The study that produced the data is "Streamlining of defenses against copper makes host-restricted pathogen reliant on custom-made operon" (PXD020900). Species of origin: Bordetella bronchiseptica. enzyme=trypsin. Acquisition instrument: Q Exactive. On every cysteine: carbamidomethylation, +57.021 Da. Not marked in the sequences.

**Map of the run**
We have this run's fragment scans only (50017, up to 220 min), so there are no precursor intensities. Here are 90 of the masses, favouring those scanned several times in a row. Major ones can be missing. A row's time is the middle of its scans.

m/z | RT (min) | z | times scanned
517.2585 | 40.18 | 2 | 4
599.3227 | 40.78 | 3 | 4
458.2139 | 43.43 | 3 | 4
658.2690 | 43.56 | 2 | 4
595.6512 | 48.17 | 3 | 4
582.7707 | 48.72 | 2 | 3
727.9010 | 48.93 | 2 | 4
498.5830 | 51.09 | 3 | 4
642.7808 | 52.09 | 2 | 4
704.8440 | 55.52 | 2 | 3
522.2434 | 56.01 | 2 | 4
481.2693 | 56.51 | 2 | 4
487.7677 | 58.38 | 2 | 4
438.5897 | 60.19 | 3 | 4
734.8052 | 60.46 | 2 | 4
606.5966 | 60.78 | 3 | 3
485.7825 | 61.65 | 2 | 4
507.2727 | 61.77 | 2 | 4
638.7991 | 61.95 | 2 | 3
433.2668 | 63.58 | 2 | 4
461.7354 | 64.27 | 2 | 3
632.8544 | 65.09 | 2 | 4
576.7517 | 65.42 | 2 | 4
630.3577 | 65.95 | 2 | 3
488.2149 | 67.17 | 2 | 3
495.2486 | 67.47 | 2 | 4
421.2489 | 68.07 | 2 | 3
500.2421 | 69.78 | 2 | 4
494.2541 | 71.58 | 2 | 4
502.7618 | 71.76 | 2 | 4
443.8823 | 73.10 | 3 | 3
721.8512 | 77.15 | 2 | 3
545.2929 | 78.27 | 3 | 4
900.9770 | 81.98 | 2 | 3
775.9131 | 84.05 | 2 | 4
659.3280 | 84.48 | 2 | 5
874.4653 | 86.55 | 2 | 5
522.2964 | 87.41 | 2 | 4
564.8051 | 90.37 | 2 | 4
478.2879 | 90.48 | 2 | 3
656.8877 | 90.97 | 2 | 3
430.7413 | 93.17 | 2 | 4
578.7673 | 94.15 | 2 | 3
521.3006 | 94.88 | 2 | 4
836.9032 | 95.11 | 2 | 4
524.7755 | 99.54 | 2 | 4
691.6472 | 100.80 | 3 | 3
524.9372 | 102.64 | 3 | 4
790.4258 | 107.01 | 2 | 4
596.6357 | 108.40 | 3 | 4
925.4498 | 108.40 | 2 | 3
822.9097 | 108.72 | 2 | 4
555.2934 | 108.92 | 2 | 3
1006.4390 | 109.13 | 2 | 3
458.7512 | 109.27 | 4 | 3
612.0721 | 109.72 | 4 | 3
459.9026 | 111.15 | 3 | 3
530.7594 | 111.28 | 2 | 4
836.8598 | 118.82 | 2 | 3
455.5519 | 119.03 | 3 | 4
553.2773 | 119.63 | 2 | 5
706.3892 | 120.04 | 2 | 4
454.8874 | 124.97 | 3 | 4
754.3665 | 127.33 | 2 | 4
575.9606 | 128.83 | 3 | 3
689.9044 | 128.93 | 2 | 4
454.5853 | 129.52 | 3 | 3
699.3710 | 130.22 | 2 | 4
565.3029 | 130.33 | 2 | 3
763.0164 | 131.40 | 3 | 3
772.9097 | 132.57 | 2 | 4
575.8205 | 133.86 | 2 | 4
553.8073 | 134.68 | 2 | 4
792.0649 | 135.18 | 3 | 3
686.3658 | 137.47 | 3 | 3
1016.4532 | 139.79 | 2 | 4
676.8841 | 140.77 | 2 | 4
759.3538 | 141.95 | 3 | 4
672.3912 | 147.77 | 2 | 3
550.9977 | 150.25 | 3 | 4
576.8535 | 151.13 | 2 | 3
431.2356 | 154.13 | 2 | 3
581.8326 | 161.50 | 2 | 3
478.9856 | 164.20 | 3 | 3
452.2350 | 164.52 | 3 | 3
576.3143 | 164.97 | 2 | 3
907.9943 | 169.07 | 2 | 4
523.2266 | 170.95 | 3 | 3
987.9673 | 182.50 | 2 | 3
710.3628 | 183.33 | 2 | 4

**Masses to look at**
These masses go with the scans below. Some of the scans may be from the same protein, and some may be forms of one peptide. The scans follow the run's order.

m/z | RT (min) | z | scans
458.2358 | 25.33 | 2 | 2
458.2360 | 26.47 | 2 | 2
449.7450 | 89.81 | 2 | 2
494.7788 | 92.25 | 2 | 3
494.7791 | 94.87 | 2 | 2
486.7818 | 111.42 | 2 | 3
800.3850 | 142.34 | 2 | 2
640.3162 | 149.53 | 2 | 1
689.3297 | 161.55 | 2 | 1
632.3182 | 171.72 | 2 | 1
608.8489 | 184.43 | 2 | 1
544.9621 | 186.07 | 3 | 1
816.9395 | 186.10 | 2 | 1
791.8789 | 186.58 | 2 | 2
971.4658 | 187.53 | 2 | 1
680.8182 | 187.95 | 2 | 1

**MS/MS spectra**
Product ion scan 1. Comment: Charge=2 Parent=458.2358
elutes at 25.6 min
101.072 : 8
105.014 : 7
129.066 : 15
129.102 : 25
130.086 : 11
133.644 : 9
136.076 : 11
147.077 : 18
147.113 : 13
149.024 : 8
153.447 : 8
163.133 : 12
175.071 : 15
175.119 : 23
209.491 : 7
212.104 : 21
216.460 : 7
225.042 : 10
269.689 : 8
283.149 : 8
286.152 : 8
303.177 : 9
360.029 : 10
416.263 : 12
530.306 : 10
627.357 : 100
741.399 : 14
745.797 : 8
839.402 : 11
Interpretation: SSNPNIQR (99%)
Ions assigned:
101.072 : 8 "imm(Q)"
105.014 : 7 "unknown"
129.066 : 15 "unknown"
129.102 : 25 "unknown"
130.086 : 11 "unknown"
133.644 : 9 "unknown"
136.076 : 11 "unknown"
147.077 : 18 "a_2"
147.113 : 13 "unknown"
149.024 : 8 "unknown"
153.447 : 8 "unknown"
163.133 : 12 "unknown"
175.071 : 15 "b_2"
175.119 : 23 "y_1"
209.491 : 7 "unknown"
212.104 : 21 "NP internal"
216.460 : 7 "unknown"
225.042 : 10 "unknown"
269.689 : 8 "unknown"
283.149 : 8 "unknown"
286.152 : 8 "y_2-NH3"
303.177 : 9 "y_2"
360.029 : 10 "unknown"
416.263 : 12 "y_3"
530.306 : 10 "y_4"
627.357 : 100 "y_5"
741.399 : 14 "y_6"
745.797 : 8 "unknown"
839.402 : 11 "unknown"

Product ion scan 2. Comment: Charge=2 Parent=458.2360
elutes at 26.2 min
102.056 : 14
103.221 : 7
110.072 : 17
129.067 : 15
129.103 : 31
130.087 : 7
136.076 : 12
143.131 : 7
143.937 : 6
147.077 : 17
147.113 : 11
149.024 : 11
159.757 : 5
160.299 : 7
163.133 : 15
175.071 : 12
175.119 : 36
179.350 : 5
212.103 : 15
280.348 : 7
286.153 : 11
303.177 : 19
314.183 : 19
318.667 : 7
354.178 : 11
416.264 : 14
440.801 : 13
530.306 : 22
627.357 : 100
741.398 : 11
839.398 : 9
Same precursor as scan 1. The peaks in common include that scan's b_2, y_1, y_2, y_3, y_4, y_5 and y_6.
Interpretation: SSNPNIQR (99%)
Ions assigned:
102.056 : 14 "unknown"
103.221 : 7 "unknown"
110.072 : 17 "unknown"
129.067 : 15 "unknown"
129.103 : 31 "unknown"
130.087 : 7 "unknown"
136.076 : 12 "unknown"
143.131 : 7 "unknown"
143.937 : 6 "unknown"
147.077 : 17 "a_2"
147.113 : 11 "unknown"
149.024 : 11 "unknown"
159.757 : 5 "unknown"
160.299 : 7 "unknown"
163.133 : 15 "unknown"
175.071 : 12 "b_2"
175.119 : 36 "y_1"
179.350 : 5 "unknown"
212.103 : 15 "NP internal"
280.348 : 7 "unknown"
286.153 : 11 "y_2-NH3"
303.177 : 19 "y_2"
314.183 : 19 "y_5 2+"
318.667 : 7 "unknown"
354.178 : 11 "unknown"
416.264 : 14 "y_3"
440.801 : 13 "unknown"
530.306 : 22 "y_4"
627.357 : 100 "y_5"
741.398 : 11 "y_6"
839.398 : 9 "unknown"

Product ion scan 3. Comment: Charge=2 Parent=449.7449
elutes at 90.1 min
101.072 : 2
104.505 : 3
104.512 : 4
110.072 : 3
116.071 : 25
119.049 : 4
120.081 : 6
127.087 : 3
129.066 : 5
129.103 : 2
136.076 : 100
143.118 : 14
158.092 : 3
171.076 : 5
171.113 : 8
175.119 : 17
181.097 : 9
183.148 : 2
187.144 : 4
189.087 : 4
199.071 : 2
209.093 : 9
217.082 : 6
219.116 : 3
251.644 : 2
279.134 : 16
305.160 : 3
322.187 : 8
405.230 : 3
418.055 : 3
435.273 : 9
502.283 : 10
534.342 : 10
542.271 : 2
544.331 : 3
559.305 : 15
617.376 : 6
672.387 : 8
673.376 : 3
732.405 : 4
Interpretation: EPLGPMVR (99%)
Ions assigned:
101.072 : 2 "unknown"
104.505 : 3 "unknown"
104.512 : 4 "unknown"
110.072 : 3 "unknown"
116.071 : 25 "unknown"
119.049 : 4 "unknown"
120.081 : 6 "unknown"
127.087 : 3 "unknown"
129.066 : 5 "unknown"
129.103 : 2 "unknown"
136.076 : 100 "unknown"
143.118 : 14 "unknown"
158.092 : 3 "y_1-NH3"
171.076 : 5 "unknown"
171.113 : 8 "unknown"
175.119 : 17 "y_1"
181.097 : 9 "unknown"
183.148 : 2 "unknown"
187.144 : 4 "unknown"
189.087 : 4 "unknown"
199.071 : 2 "unknown"
209.093 : 9 "b_2-H2O"
217.082 : 6 "unknown"
219.116 : 3 "unknown"
251.644 : 2 "y_4 2+"
279.134 : 16 "unknown"
305.160 : 3 "unknown"
322.187 : 8 "unknown"
405.230 : 3 "y_3"
418.055 : 3 "unknown"
435.273 : 9 "unknown"
502.283 : 10 "y_4"
534.342 : 10 "unknown"
542.271 : 2 "y_5-NH3"
544.331 : 3 "unknown"
559.305 : 15 "y_5"
617.376 : 6 "unknown"
672.387 : 8 "y_6"
673.376 : 3 "unknown"
732.405 : 4 "unknown"

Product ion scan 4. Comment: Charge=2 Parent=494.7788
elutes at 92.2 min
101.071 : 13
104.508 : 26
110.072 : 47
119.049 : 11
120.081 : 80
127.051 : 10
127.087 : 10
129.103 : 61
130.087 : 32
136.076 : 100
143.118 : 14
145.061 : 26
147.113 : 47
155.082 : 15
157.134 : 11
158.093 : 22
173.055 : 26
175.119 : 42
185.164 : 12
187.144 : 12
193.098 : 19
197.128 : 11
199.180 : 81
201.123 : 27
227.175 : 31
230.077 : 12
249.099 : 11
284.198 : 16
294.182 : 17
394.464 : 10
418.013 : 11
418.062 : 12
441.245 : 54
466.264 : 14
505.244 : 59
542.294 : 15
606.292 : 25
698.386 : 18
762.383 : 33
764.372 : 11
Interpretation: ILGVTPGM[Oxidation]GK (98%)
Ions assigned:
101.071 : 13 "unknown"
104.508 : 26 "unknown"
110.072 : 47 "unknown"
119.049 : 11 "unknown"
120.081 : 80 "unknown"
127.051 : 10 "unknown"
127.087 : 10 "unknown"
129.103 : 61 "y_1-H2O"
130.087 : 32 "y_1-NH3"
136.076 : 100 "unknown"
143.118 : 14 "unknown"
145.061 : 26 "unknown"
147.113 : 47 "y_1"
155.082 : 15 "unknown"
157.134 : 11 "unknown"
158.093 : 22 "unknown"
173.055 : 26 "unknown"
175.119 : 42 "unknown"
185.164 : 12 "unknown"
187.144 : 12 "unknown"
193.098 : 19 "unknown"
197.128 : 11 "unknown"
199.180 : 81 "a_2"
201.123 : 27 "unknown"
227.175 : 31 "b_2"
230.077 : 12 "unknown"
249.099 : 11 "unknown"
284.198 : 16 "b_3"
294.182 : 17 "unknown"
394.464 : 10 "unknown"
418.013 : 11 "unknown"
418.062 : 12 "unknown"
441.245 : 54 "y_5-CH4SO"
466.264 : 14 "unknown"
505.244 : 59 "y_5"
542.294 : 15 "y_6-CH4SO"
606.292 : 25 "y_6"
698.386 : 18 "y_8-CH4SO"
762.383 : 33 "y_8"
764.372 : 11 "unknown"

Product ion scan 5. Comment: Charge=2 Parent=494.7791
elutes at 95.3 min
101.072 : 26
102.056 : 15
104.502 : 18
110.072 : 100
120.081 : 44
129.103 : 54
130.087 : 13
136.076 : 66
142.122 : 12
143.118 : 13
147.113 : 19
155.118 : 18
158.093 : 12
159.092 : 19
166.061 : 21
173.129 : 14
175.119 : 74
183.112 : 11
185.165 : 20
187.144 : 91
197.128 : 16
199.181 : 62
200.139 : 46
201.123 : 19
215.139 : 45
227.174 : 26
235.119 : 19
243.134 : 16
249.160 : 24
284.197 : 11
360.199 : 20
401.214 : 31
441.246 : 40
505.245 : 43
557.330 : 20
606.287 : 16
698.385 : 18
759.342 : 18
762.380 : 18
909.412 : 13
The same precursor as scan 4, but 3 min later. Recurring here: that scan's b_2, b_3, y_1, y_5, y_6 and y_8.
Interpretation: ILGVTPGM[Oxidation]GK (99%)
Ions assigned:
101.072 : 26 "unknown"
102.056 : 15 "unknown"
104.502 : 18 "unknown"
110.072 : 100 "unknown"
120.081 : 44 "unknown"
129.103 : 54 "y_1-H2O"
130.087 : 13 "y_1-NH3"
136.076 : 66 "unknown"
142.122 : 12 "unknown"
143.118 : 13 "unknown"
147.113 : 19 "y_1"
155.118 : 18 "unknown"
158.093 : 12 "unknown"
159.092 : 19 "unknown"
166.061 : 21 "unknown"
173.129 : 14 "unknown"
175.119 : 74 "unknown"
183.112 : 11 "unknown"
185.165 : 20 "unknown"
187.144 : 91 "unknown"
197.128 : 16 "unknown"
199.181 : 62 "a_2"
200.139 : 46 "unknown"
201.123 : 19 "unknown"
215.139 : 45 "unknown"
227.174 : 26 "b_2"
235.119 : 19 "unknown"
243.134 : 16 "unknown"
249.160 : 24 "unknown"
284.197 : 11 "b_3"
360.199 : 20 "unknown"
401.214 : 31 "unknown"
441.246 : 40 "y_5-CH4SO"
505.245 : 43 "y_5"
557.330 : 20 "unknown"
606.287 : 16 "y_6"
698.385 : 18 "y_8-CH4SO"
759.342 : 18 "unknown"
762.380 : 18 "y_8"
909.412 : 13 "unknown"

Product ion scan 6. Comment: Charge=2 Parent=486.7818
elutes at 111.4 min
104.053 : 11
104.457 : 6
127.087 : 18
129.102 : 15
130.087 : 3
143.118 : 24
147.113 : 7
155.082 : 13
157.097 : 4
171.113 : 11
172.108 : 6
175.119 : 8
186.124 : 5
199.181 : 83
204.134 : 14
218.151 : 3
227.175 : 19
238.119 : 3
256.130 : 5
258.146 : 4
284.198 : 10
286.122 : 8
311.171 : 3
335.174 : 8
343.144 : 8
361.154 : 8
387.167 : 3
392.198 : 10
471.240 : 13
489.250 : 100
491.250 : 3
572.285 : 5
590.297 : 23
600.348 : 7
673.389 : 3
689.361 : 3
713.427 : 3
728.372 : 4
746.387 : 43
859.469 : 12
Compared with scan 4, the neutral mass is about 15.99 Da lighter. Recurring here: that scan's b_2, b_3 and y_1. Shifted by that mass: that scan's y_5 to 489.250, y_6 to 590.297, y_8 to 746.387.
Interpretation: ILGVTPGMGK (99%)
Ions assigned:
104.053 : 11 "imm(M)"
104.457 : 6 "unknown"
127.087 : 18 "PG-CO internal"
129.102 : 15 "y_1-H2O"
130.087 : 3 "y_1-NH3"
143.118 : 24 "LG-CO internal"
147.113 : 7 "y_1"
155.082 : 13 "PG internal"
157.097 : 4 "GV internal"
171.113 : 11 "LG internal"
172.108 : 6 "unknown"
175.119 : 8 "unknown"
186.124 : 5 "y_2-H2O"
199.181 : 83 "a_2"
204.134 : 14 "y_2"
218.151 : 3 "unknown"
227.175 : 19 "b_2"
238.119 : 3 "TPG-H2O internal"
256.130 : 5 "TPG internal"
258.146 : 4 "GVT internal"
284.198 : 10 "b_3"
286.122 : 8 "PGM internal"
311.171 : 3 "unknown"
335.174 : 8 "y_3"
343.144 : 8 "PGMG internal"
361.154 : 8 "unknown"
387.167 : 3 "TPGM internal"
392.198 : 10 "y_4"
471.240 : 13 "unknown"
489.250 : 100 "y_5"
491.250 : 3 "unknown"
572.285 : 5 "y_6-H2O"
590.297 : 23 "y_6"
600.348 : 7 "unknown"
673.389 : 3 "unknown"
689.361 : 3 "y_7"
713.427 : 3 "unknown"
728.372 : 4 "y_8-H2O"
746.387 : 43 "y_8"
859.469 : 12 "y_9"

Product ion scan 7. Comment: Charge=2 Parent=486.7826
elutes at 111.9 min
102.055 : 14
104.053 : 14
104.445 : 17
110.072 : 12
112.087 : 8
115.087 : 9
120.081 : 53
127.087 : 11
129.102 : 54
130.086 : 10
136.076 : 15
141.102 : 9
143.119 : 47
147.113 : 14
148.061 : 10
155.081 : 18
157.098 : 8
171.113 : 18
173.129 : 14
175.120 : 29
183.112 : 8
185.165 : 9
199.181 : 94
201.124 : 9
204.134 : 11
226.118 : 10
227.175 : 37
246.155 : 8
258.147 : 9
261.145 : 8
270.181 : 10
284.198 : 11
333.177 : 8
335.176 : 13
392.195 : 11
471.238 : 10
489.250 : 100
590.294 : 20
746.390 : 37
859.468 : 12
The same precursor as scan 6. The peaks in common include that scan's y_1, y_2, y_3, y_4, y_5, y_6, y_8 and y_9.
Interpretation: ILGVTPGMGK (99%)
Ions assigned:
102.055 : 14 "unknown"
104.053 : 14 "imm(M)"
104.445 : 17 "unknown"
110.072 : 12 "unknown"
112.087 : 8 "unknown"
115.087 : 9 "unknown"
120.081 : 53 "unknown"
127.087 : 11 "PG-CO internal"
129.102 : 54 "y_1-H2O"
130.086 : 10 "y_1-NH3"
136.076 : 15 "unknown"
141.102 : 9 "unknown"
143.119 : 47 "LG-CO internal"
147.113 : 14 "y_1"
148.061 : 10 "unknown"
155.081 : 18 "PG internal"
157.098 : 8 "GV internal"
171.113 : 18 "LG internal"
173.129 : 14 "VT-CO internal"
175.120 : 29 "unknown"
183.112 : 8 "VT-H2O internal"
185.165 : 9 "unknown"
199.181 : 94 "a_2"
201.124 : 9 "VT internal"
204.134 : 11 "y_2"
226.118 : 10 "unknown"
227.175 : 37 "b_2"
246.155 : 8 "unknown"
258.147 : 9 "GVT internal"
261.145 : 8 "unknown"
270.181 : 10 "LGV internal"
284.198 : 11 "b_3"
333.177 : 8 "unknown"
335.176 : 13 "y_3"
392.195 : 11 "y_4"
471.238 : 10 "unknown"
489.250 : 100 "y_5"
590.294 : 20 "y_6"
746.390 : 37 "y_8"
859.468 : 12 "y_9"

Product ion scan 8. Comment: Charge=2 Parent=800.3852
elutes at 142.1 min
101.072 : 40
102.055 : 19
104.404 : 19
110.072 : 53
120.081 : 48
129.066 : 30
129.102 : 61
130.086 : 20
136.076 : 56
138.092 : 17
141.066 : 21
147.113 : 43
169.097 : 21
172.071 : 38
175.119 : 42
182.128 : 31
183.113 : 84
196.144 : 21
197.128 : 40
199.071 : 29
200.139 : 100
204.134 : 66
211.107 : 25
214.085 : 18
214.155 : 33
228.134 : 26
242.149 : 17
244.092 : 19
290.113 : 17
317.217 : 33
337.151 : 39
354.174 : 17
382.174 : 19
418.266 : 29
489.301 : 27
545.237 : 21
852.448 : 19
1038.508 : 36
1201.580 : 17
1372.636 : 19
Interpretation: QVGNYGESFEATLGK (99%)
Ions assigned:
101.072 : 40 "a_1"
102.055 : 19 "imm(E)"
104.404 : 19 "unknown"
110.072 : 53 "unknown"
120.081 : 48 "imm(F)"
129.066 : 30 "unknown"
129.102 : 61 "y_1-H2O"
130.086 : 20 "y_1-NH3"
136.076 : 56 "imm(Y)"
138.092 : 17 "unknown"
141.066 : 21 "unknown"
147.113 : 43 "y_1"
169.097 : 21 "unknown"
172.071 : 38 "GN internal"
175.119 : 42 "unknown"
182.128 : 31 "unknown"
183.113 : 84 "unknown"
196.144 : 21 "unknown"
197.128 : 40 "unknown"
199.071 : 29 "unknown"
200.139 : 100 "a_2"
204.134 : 66 "y_2"
211.107 : 25 "b_2-NH3"
214.085 : 18 "unknown"
214.155 : 33 "unknown"
228.134 : 26 "b_2"
242.149 : 17 "unknown"
244.092 : 19 "unknown"
290.113 : 17 "unknown"
317.217 : 33 "y_3"
337.151 : 39 "unknown"
354.174 : 17 "unknown"
382.174 : 19 "b_4-NH3"
418.266 : 29 "y_4"
489.301 : 27 "y_5"
545.237 : 21 "b_5-NH3"
852.448 : 19 "y_8"
1038.508 : 36 "y_10"
1201.580 : 17 "y_11"
1372.636 : 19 "y_13"

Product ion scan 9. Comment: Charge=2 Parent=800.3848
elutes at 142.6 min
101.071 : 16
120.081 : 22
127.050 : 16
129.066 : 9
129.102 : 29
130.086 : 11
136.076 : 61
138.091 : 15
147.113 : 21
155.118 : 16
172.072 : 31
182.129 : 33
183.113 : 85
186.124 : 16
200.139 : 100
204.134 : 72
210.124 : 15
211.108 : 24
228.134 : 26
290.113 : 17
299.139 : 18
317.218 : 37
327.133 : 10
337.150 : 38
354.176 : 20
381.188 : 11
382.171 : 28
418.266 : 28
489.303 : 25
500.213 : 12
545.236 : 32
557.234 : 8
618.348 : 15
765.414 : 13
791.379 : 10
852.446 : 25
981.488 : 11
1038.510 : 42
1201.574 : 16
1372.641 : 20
Same precursor as scan 8. Recurring here: scan 8's y_2, y_3, y_4, y_5, y_8, y_10, y_11 and y_13.
Interpretation: QVGNYGESFEATLGK (99%)
Ions assigned:
101.071 : 16 "a_1"
120.081 : 22 "imm(F)"
127.050 : 16 "unknown"
129.066 : 9 "unknown"
129.102 : 29 "y_1-H2O"
130.086 : 11 "y_1-NH3"
136.076 : 61 "imm(Y)"
138.091 : 15 "unknown"
147.113 : 21 "y_1"
155.118 : 16 "unknown"
172.072 : 31 "GN internal"
182.129 : 33 "unknown"
183.113 : 85 "unknown"
186.124 : 16 "y_2-H2O"
200.139 : 100 "a_2"
204.134 : 72 "y_2"
210.124 : 15 "b_2-H2O"
211.108 : 24 "b_2-NH3"
228.134 : 26 "b_2"
290.113 : 17 "unknown"
299.139 : 18 "unknown"
317.218 : 37 "y_3"
327.133 : 10 "unknown"
337.150 : 38 "unknown"
354.176 : 20 "unknown"
381.188 : 11 "b_4-H2O"
382.171 : 28 "b_4-NH3"
418.266 : 28 "y_4"
489.303 : 25 "y_5"
500.213 : 12 "unknown"
545.236 : 32 "b_5-NH3"
557.234 : 8 "unknown"
618.348 : 15 "y_6"
765.414 : 13 "y_7"
791.379 : 10 "prec-H2O 2+"
852.446 : 25 "y_8"
981.488 : 11 "y_9"
1038.510 : 42 "y_10"
1201.574 : 16 "y_11"
1372.641 : 20 "y_13"

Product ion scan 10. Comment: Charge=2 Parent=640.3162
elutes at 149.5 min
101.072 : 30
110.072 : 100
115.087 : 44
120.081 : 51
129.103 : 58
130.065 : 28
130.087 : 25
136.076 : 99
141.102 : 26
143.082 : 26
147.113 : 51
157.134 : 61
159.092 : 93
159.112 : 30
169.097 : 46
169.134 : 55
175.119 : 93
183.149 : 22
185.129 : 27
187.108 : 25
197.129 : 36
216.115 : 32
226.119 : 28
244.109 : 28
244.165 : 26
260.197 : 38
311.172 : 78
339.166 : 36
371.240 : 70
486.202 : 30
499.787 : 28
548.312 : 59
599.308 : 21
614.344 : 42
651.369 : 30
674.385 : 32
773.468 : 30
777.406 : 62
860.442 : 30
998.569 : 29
Interpretation: QGGLM[Oxidation]YGWPVR (90%)
Ions assigned:
101.072 : 30 "a_1"
110.072 : 100 "unknown"
115.087 : 44 "unknown"
120.081 : 51 "unknown"
129.103 : 58 "unknown"
130.065 : 28 "unknown"
130.087 : 25 "unknown"
136.076 : 99 "imm(Y)"
141.102 : 26 "unknown"
143.082 : 26 "unknown"
147.113 : 51 "unknown"
157.134 : 61 "unknown"
159.092 : 93 "imm(W)"
159.112 : 30 "unknown"
169.097 : 46 "unknown"
169.134 : 55 "unknown"
175.119 : 93 "y_1"
183.149 : 22 "unknown"
185.129 : 27 "unknown"
187.108 : 25 "unknown"
197.129 : 36 "unknown"
216.115 : 32 "unknown"
226.119 : 28 "unknown"
244.109 : 28 "unknown"
244.165 : 26 "unknown"
260.197 : 38 "unknown"
311.172 : 78 "unknown"
339.166 : 36 "b_4-NH3"
371.240 : 70 "y_3"
486.202 : 30 "b_5-NH3"
499.787 : 28 "unknown"
548.312 : 59 "unknown"
599.308 : 21 "unknown"
614.344 : 42 "y_5"
651.369 : 30 "unknown"
674.385 : 32 "unknown"
773.468 : 30 "unknown"
777.406 : 62 "y_6"
860.442 : 30 "y_7-CH4SO"
998.569 : 29 "unknown"

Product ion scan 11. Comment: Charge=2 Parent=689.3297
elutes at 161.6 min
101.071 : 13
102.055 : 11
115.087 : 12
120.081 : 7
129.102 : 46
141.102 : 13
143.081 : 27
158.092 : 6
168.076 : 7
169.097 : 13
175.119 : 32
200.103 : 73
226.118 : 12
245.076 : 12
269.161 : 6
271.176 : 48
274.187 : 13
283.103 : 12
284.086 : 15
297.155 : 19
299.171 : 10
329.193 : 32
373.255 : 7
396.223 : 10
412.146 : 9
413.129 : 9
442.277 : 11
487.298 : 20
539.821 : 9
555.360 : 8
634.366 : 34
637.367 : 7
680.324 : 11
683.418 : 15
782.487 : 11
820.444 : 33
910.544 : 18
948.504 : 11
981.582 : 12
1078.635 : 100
Interpretation: QGDEQWFNVVR (99%)
Ions assigned:
101.071 : 13 "a_1"
102.055 : 11 "imm(E)"
115.087 : 12 "unknown"
120.081 : 7 "imm(F)"
129.102 : 46 "unknown"
141.102 : 13 "unknown"
143.081 : 27 "unknown"
158.092 : 6 "a_2"
168.076 : 7 "b_2-H2O"
169.097 : 13 "unknown"
175.119 : 32 "y_1"
200.103 : 73 "unknown"
226.118 : 12 "unknown"
245.076 : 12 "unknown"
269.161 : 6 "unknown"
271.176 : 48 "unknown"
274.187 : 13 "y_2"
283.103 : 12 "b_3-H2O"
284.086 : 15 "b_3-NH3"
297.155 : 19 "unknown"
299.171 : 10 "unknown"
329.193 : 32 "unknown"
373.255 : 7 "y_3"
396.223 : 10 "unknown"
412.146 : 9 "b_4-H2O"
413.129 : 9 "b_4-NH3"
442.277 : 11 "unknown"
487.298 : 20 "y_4"
539.821 : 9 "unknown"
555.360 : 8 "unknown"
634.366 : 34 "y_5"
637.367 : 7 "unknown"
680.324 : 11 "prec-H2O 2+"
683.418 : 15 "unknown"
782.487 : 11 "unknown"
820.444 : 33 "y_6"
910.544 : 18 "unknown"
948.504 : 11 "y_7"
981.582 : 12 "unknown"
1078.635 : 100 "unknown"
Apparently also in the isolation window: AAGVPAGAVQLLPGR [z=2] - b_2 at 143.081, b_3 at 200.103, b_4 at 299.171, y_3 at 329.193, b_5 at 396.223, y_4 at 442.277, y_5 at 555.360, y_6 at 683.418, y_7 at 782.487, y_9 at 910.544, y_10 at 981.582, y_11 at 1078.635

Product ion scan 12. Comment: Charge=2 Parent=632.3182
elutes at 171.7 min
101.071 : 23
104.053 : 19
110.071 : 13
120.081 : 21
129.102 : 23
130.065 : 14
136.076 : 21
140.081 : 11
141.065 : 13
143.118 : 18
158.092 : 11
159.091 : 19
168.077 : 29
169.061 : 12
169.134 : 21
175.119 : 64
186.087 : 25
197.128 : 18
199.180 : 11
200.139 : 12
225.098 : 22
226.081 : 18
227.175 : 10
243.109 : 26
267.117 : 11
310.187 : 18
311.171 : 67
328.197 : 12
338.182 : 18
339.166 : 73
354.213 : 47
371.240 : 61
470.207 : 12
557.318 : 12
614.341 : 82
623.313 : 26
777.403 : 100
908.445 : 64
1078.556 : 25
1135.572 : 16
Relative to scan 10, the neutral mass is about 16.00 Da lighter. The peaks in common include scan 10's y_1, y_3, y_5 and y_6.
Interpretation: QGGLMYGWPVR (99%)
Ions assigned:
101.071 : 23 "a_1"
104.053 : 19 "imm(M)"
110.071 : 13 "unknown"
120.081 : 21 "unknown"
129.102 : 23 "unknown"
130.065 : 14 "unknown"
136.076 : 21 "imm(Y)"
140.081 : 11 "unknown"
141.065 : 13 "unknown"
143.118 : 18 "unknown"
158.092 : 11 "a_2"
159.091 : 19 "imm(W)"
168.077 : 29 "b_2-H2O"
169.061 : 12 "b_2-NH3"
169.134 : 21 "PV-CO internal"
175.119 : 64 "y_1"
186.087 : 25 "b_2"
197.128 : 18 "PV internal"
199.180 : 11 "unknown"
200.139 : 12 "unknown"
225.098 : 22 "b_3-H2O"
226.081 : 18 "b_3-NH3"
227.175 : 10 "unknown"
243.109 : 26 "b_3"
267.117 : 11 "unknown"
310.187 : 18 "unknown"
311.171 : 67 "unknown"
328.197 : 12 "unknown"
338.182 : 18 "b_4-H2O"
339.166 : 73 "b_4-NH3"
354.213 : 47 "y_3-NH3"
371.240 : 61 "y_3"
470.207 : 12 "b_5-NH3"
557.318 : 12 "y_4"
614.341 : 82 "y_5"
623.313 : 26 "prec-H2O 2+"
777.403 : 100 "y_6"
908.445 : 64 "y_7"
1078.556 : 25 "y_9"
1135.572 : 16 "y_10"

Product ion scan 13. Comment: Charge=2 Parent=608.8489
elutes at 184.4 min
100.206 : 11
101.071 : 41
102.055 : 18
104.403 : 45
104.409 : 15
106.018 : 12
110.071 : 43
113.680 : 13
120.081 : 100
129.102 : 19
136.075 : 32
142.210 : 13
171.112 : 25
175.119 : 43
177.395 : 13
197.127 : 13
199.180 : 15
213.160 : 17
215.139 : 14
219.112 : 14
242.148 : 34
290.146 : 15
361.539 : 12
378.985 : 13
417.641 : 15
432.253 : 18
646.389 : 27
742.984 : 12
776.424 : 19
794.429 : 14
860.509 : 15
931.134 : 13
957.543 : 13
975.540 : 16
Interpretation: GALDTLTIGLSR (90%)
Ions assigned:
100.206 : 11 "unknown"
101.071 : 41 "a_2"
102.055 : 18 "unknown"
104.403 : 45 "unknown"
104.409 : 15 "unknown"
106.018 : 12 "unknown"
110.071 : 43 "unknown"
113.680 : 13 "unknown"
120.081 : 100 "unknown"
129.102 : 19 "unknown"
136.075 : 32 "unknown"
142.210 : 13 "unknown"
171.112 : 25 "unknown"
175.119 : 43 "y_1"
177.395 : 13 "unknown"
197.127 : 13 "unknown"
199.180 : 15 "unknown"
213.160 : 17 "unknown"
215.139 : 14 "unknown"
219.112 : 14 "unknown"
242.148 : 34 "b_3"
290.146 : 15 "unknown"
361.539 : 12 "unknown"
378.985 : 13 "unknown"
417.641 : 15 "unknown"
432.253 : 18 "y_4"
646.389 : 27 "y_6"
742.984 : 12 "unknown"
776.424 : 19 "unknown"
794.429 : 14 "unknown"
860.509 : 15 "y_8"
931.134 : 13 "unknown"
957.543 : 13 "y_9-H2O"
975.540 : 16 "y_9"

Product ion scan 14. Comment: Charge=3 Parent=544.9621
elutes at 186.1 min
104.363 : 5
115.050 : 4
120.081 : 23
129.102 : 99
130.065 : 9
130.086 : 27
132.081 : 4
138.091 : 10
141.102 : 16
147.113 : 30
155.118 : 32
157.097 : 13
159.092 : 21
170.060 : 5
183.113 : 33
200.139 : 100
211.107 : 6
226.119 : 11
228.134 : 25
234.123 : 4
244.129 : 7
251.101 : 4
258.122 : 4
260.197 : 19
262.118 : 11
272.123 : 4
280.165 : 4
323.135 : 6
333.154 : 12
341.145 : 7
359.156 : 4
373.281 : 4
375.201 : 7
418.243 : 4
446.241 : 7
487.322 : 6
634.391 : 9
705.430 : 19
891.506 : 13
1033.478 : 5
Interpretation: NLGVDDKWAFNIIK (99%)
Ions assigned:
104.363 : 5 "unknown"
115.050 : 4 "unknown"
120.081 : 23 "imm(F)"
129.102 : 99 "y_1-H2O"
130.065 : 9 "unknown"
130.086 : 27 "y_1-NH3"
132.081 : 4 "unknown"
138.091 : 10 "unknown"
141.102 : 16 "unknown"
147.113 : 30 "y_1"
155.118 : 32 "unknown"
157.097 : 13 "GV internal"
159.092 : 21 "imm(W)"
170.060 : 5 "unknown"
183.113 : 33 "unknown"
200.139 : 100 "a_2"
211.107 : 6 "b_2-NH3"
226.119 : 11 "unknown"
228.134 : 25 "b_2"
234.123 : 4 "FN-CO internal"
244.129 : 7 "DK internal"
251.101 : 4 "unknown"
258.122 : 4 "WA internal"
260.197 : 19 "y_2"
262.118 : 11 "FN internal"
272.123 : 4 "GVD internal"
280.165 : 4 "unknown"
323.135 : 6 "unknown"
333.154 : 12 "AFN internal"
341.145 : 7 "unknown"
359.156 : 4 "DDK internal"
373.281 : 4 "y_3"
375.201 : 7 "FNI internal"
418.243 : 4 "unknown"
446.241 : 7 "AFNI internal"
487.322 : 6 "y_4"
634.391 : 9 "y_5"
705.430 : 19 "y_6"
891.506 : 13 "y_7"
1033.478 : 5 "unknown"

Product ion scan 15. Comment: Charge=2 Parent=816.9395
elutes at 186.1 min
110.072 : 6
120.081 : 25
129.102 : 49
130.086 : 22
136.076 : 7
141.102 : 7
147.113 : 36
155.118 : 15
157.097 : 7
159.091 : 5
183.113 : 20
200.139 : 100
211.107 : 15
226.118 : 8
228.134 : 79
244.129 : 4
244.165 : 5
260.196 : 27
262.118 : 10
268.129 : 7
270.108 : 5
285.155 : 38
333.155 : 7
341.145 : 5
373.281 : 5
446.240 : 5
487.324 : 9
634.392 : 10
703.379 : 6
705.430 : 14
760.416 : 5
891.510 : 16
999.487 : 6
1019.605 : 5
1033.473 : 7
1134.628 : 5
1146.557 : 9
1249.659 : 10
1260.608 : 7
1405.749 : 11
Same neutral mass as scan 14, at another charge and at about the same time. The peaks in common include scan 14's b_2, y_1, y_2, y_3, y_4, y_5, y_6 and y_7.
Interpretation: NLGVDDKWAFNIIK (99%)
Ions assigned:
110.072 : 6 "unknown"
120.081 : 25 "imm(F)"
129.102 : 49 "y_1-H2O"
130.086 : 22 "y_1-NH3"
136.076 : 7 "unknown"
141.102 : 7 "unknown"
147.113 : 36 "y_1"
155.118 : 15 "unknown"
157.097 : 7 "GV internal"
159.091 : 5 "imm(W)"
183.113 : 20 "unknown"
200.139 : 100 "a_2"
211.107 : 15 "b_2-NH3"
226.118 : 8 "unknown"
228.134 : 79 "b_2"
244.129 : 4 "DK internal"
244.165 : 5 "unknown"
260.196 : 27 "y_2"
262.118 : 10 "FN internal"
268.129 : 7 "b_3-NH3"
270.108 : 5 "unknown"
285.155 : 38 "b_3"
333.155 : 7 "AFN internal"
341.145 : 5 "unknown"
373.281 : 5 "y_3"
446.240 : 5 "AFNI internal"
487.324 : 9 "y_4"
634.392 : 10 "y_5"
703.379 : 6 "y_12 2+"
705.430 : 14 "y_6"
760.416 : 5 "unknown"
891.510 : 16 "y_7"
999.487 : 6 "b_9"
1019.605 : 5 "y_8"
1033.473 : 7 "unknown"
1134.628 : 5 "y_9"
1146.557 : 9 "b_10"
1249.659 : 10 "y_10"
1260.608 : 7 "b_11"
1405.749 : 11 "y_12"

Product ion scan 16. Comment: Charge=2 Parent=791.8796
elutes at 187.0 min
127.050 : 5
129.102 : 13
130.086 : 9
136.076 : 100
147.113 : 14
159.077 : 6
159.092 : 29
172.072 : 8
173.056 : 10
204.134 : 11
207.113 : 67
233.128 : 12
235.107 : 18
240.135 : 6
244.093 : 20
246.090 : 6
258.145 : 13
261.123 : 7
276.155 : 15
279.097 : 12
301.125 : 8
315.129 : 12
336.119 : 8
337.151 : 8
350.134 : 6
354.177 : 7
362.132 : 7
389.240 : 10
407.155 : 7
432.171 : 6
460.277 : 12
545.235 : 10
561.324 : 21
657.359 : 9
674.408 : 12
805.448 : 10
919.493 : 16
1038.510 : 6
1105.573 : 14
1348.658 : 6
Compared with scan 9, this peptide measures about 17.01 Da lighter. The peaks in common include scan 9's y_1, y_2 and y_10.
Interpretation: [Gln->pyro-Glu]-QVGNYGESFEATLGK (60%)
Ions assigned:
127.050 : 5 "unknown"
129.102 : 13 "y_1-H2O"
130.086 : 9 "y_1-NH3"
136.076 : 100 "imm(Y)"
147.113 : 14 "y_1"
159.077 : 6 "unknown"
159.092 : 29 "unknown"
172.072 : 8 "unknown"
173.056 : 10 "unknown"
204.134 : 11 "y_2"
207.113 : 67 "unknown"
233.128 : 12 "unknown"
235.107 : 18 "unknown"
240.135 : 6 "a_3"
244.093 : 20 "unknown"
246.090 : 6 "unknown"
258.145 : 13 "unknown"
261.123 : 7 "unknown"
276.155 : 15 "unknown"
279.097 : 12 "unknown"
301.125 : 8 "unknown"
315.129 : 12 "unknown"
336.119 : 8 "unknown"
337.151 : 8 "unknown"
350.134 : 6 "YGE internal"
354.177 : 7 "unknown"
362.132 : 7 "unknown"
389.240 : 10 "unknown"
407.155 : 7 "unknown"
432.171 : 6 "unknown"
460.277 : 12 "unknown"
545.235 : 10 "b_5"
561.324 : 21 "unknown"
657.359 : 9 "unknown"
674.408 : 12 "unknown"
805.448 : 10 "unknown"
919.493 : 16 "unknown"
1038.510 : 6 "y_10"
1105.573 : 14 "unknown"
1348.658 : 6 "unknown"

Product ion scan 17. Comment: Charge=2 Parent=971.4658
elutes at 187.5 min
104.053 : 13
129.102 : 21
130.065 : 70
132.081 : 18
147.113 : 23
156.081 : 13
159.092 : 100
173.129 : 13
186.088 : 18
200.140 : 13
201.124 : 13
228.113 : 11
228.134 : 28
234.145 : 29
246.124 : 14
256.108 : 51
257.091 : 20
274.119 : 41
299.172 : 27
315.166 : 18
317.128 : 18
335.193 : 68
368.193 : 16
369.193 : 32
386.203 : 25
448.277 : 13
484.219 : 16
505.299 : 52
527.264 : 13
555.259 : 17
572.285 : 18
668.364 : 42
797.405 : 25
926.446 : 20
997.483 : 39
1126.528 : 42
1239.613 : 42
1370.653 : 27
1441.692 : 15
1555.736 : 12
Interpretation: WSLNAMLEAEEYGITSK (99%)
Ions assigned:
104.053 : 13 "imm(M)"
129.102 : 21 "y_1-H2O"
130.065 : 70 "unknown"
132.081 : 18 "unknown"
147.113 : 23 "y_1"
156.081 : 13 "unknown"
159.092 : 100 "imm(W)"
173.129 : 13 "SL-CO internal"
186.088 : 18 "NA internal"
200.140 : 13 "LN-CO internal"
201.124 : 13 "SL internal"
228.113 : 11 "unknown"
228.134 : 28 "LN internal"
234.145 : 29 "y_2"
246.124 : 14 "a_2"
256.108 : 51 "b_2-H2O"
257.091 : 20 "unknown"
274.119 : 41 "b_2"
299.172 : 27 "LNA internal"
315.166 : 18 "SLN internal"
317.128 : 18 "NAM internal"
335.193 : 68 "y_3"
368.193 : 16 "unknown"
369.193 : 32 "b_3-H2O"
386.203 : 25 "SLNA internal"
448.277 : 13 "y_4"
484.219 : 16 "b_4-NH3"
505.299 : 52 "y_5"
527.264 : 13 "unknown"
555.259 : 17 "b_5-NH3"
572.285 : 18 "b_5"
668.364 : 42 "y_6"
797.405 : 25 "y_7"
926.446 : 20 "y_8"
997.483 : 39 "y_9"
1126.528 : 42 "y_10"
1239.613 : 42 "y_11"
1370.653 : 27 "y_12"
1441.692 : 15 "y_13"
1555.736 : 12 "y_14"

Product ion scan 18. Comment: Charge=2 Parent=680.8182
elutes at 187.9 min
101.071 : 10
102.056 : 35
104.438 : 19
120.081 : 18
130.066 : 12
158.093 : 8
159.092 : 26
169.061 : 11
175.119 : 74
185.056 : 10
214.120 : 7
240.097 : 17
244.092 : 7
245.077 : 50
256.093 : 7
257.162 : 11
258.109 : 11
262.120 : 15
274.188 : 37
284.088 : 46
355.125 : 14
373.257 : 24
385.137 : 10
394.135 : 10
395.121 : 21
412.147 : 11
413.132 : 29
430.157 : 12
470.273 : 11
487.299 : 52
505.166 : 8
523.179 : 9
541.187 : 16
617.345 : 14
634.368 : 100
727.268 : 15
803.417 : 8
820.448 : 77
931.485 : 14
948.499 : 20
Against scan 11, the neutral mass is about 17.02 Da lighter. Shared peaks include scan 11's y_1, y_2, y_3, y_4, y_5, y_6 and y_7.
Interpretation: [Gln->pyro-Glu]-QGDEQWFNVVR (99%)
Ions assigned:
101.071 : 10 "imm(Q)"
102.056 : 35 "imm(E)"
104.438 : 19 "unknown"
120.081 : 18 "imm(F)"
130.066 : 12 "unknown"
158.093 : 8 "y_1-NH3"
159.092 : 26 "imm(W)"
169.061 : 11 "b_2"
175.119 : 74 "y_1"
185.056 : 10 "unknown"
214.120 : 7 "NV internal"
240.097 : 17 "EQ-H2O internal"
244.092 : 7 "unknown"
245.077 : 50 "DE internal"
256.093 : 7 "a_3"
257.162 : 11 "y_2-NH3"
258.109 : 11 "EQ internal"
262.120 : 15 "FN internal"
274.188 : 37 "y_2"
284.088 : 46 "b_3"
355.125 : 14 "unknown"
373.257 : 24 "y_3"
385.137 : 10 "a_4"
394.135 : 10 "unknown"
395.121 : 21 "b_4-H2O"
412.147 : 11 "unknown"
413.132 : 29 "b_4"
430.157 : 12 "GDEQ internal"
470.273 : 11 "y_4-NH3"
487.299 : 52 "y_4"
505.166 : 8 "unknown"
523.179 : 9 "b_5-H2O"
541.187 : 16 "b_5"
617.345 : 14 "y_5-NH3"
634.368 : 100 "y_5"
727.268 : 15 "b_6"
803.417 : 8 "y_6-NH3"
820.448 : 77 "y_6"
931.485 : 14 "y_7-NH3"
948.499 : 20 "y_7"

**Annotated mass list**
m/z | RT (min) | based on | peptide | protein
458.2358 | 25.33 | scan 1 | SSNPNIQR | General L-amino acid-binding periplasmic protein AapJ (A0ABR4RI95)
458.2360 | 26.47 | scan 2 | SSNPNIQR | General L-amino acid-binding periplasmic protein AapJ (A0ABR4RI95)
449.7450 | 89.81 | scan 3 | EPLGPMVR | General L-amino acid-binding periplasmic protein AapJ (A0ABR4RI95)
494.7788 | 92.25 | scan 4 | ILGVTPGM[Oxidation]GK | General L-amino acid-binding periplasmic protein AapJ (A0ABR4RI95)
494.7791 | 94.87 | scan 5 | ILGVTPGM[Oxidation]GK | General L-amino acid-binding periplasmic protein AapJ (A0ABR4RI95)
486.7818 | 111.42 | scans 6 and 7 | ILGVTPGMGK | General L-amino acid-binding periplasmic protein AapJ (A0ABR4RI95)
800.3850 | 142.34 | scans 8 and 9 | QVGNYGESFEATLGK | General L-amino acid-binding periplasmic protein AapJ (A0ABR4RI95)
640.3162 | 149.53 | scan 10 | QGGLM[Oxidation]YGWPVR | General L-amino acid-binding periplasmic protein AapJ (A0ABR4RI95)
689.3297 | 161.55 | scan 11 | QGDEQWFNVVR | General L-amino acid-binding periplasmic protein AapJ (A0ABR4RI95)
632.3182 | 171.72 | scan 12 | QGGLMYGWPVR | General L-amino acid-binding periplasmic protein AapJ (A0ABR4RI95)
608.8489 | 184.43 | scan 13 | GALDTLTIGLSR | Oxidoreductase YgfF (A0ABR4RL85)
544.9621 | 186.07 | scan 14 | NLGVDDKWAFNIIK | General L-amino acid-binding periplasmic protein AapJ (A0ABR4RI95)
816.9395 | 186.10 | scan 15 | NLGVDDKWAFNIIK | General L-amino acid-binding periplasmic protein AapJ (A0ABR4RI95)
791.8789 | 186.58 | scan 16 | [Gln->pyro-Glu]-QVGNYGESFEATLGK (uncertain) | General L-amino acid-binding periplasmic protein AapJ (A0ABR4RI95), if the peptide is right
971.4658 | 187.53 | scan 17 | WSLNAMLEAEEYGITSK | General L-amino acid-binding periplasmic protein AapJ (A0ABR4RI95)
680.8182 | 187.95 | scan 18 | [Gln->pyro-Glu]-QGDEQWFNVVR | General L-amino acid-binding periplasmic protein AapJ (A0ABR4RI95)

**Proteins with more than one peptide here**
- Scans 1, 2, 3, 4, 5, 6, 7, 8, 9, 10, 11, 12, 14, 15, 17 and 18: 8 peptides of General L-amino acid-binding periplasmic protein AapJ (aapJ_2, A0ABR4RI95). These scans cover residues 223-258, 266-312 and 328-338 of its 338 residues. Scan 16 may belong here too.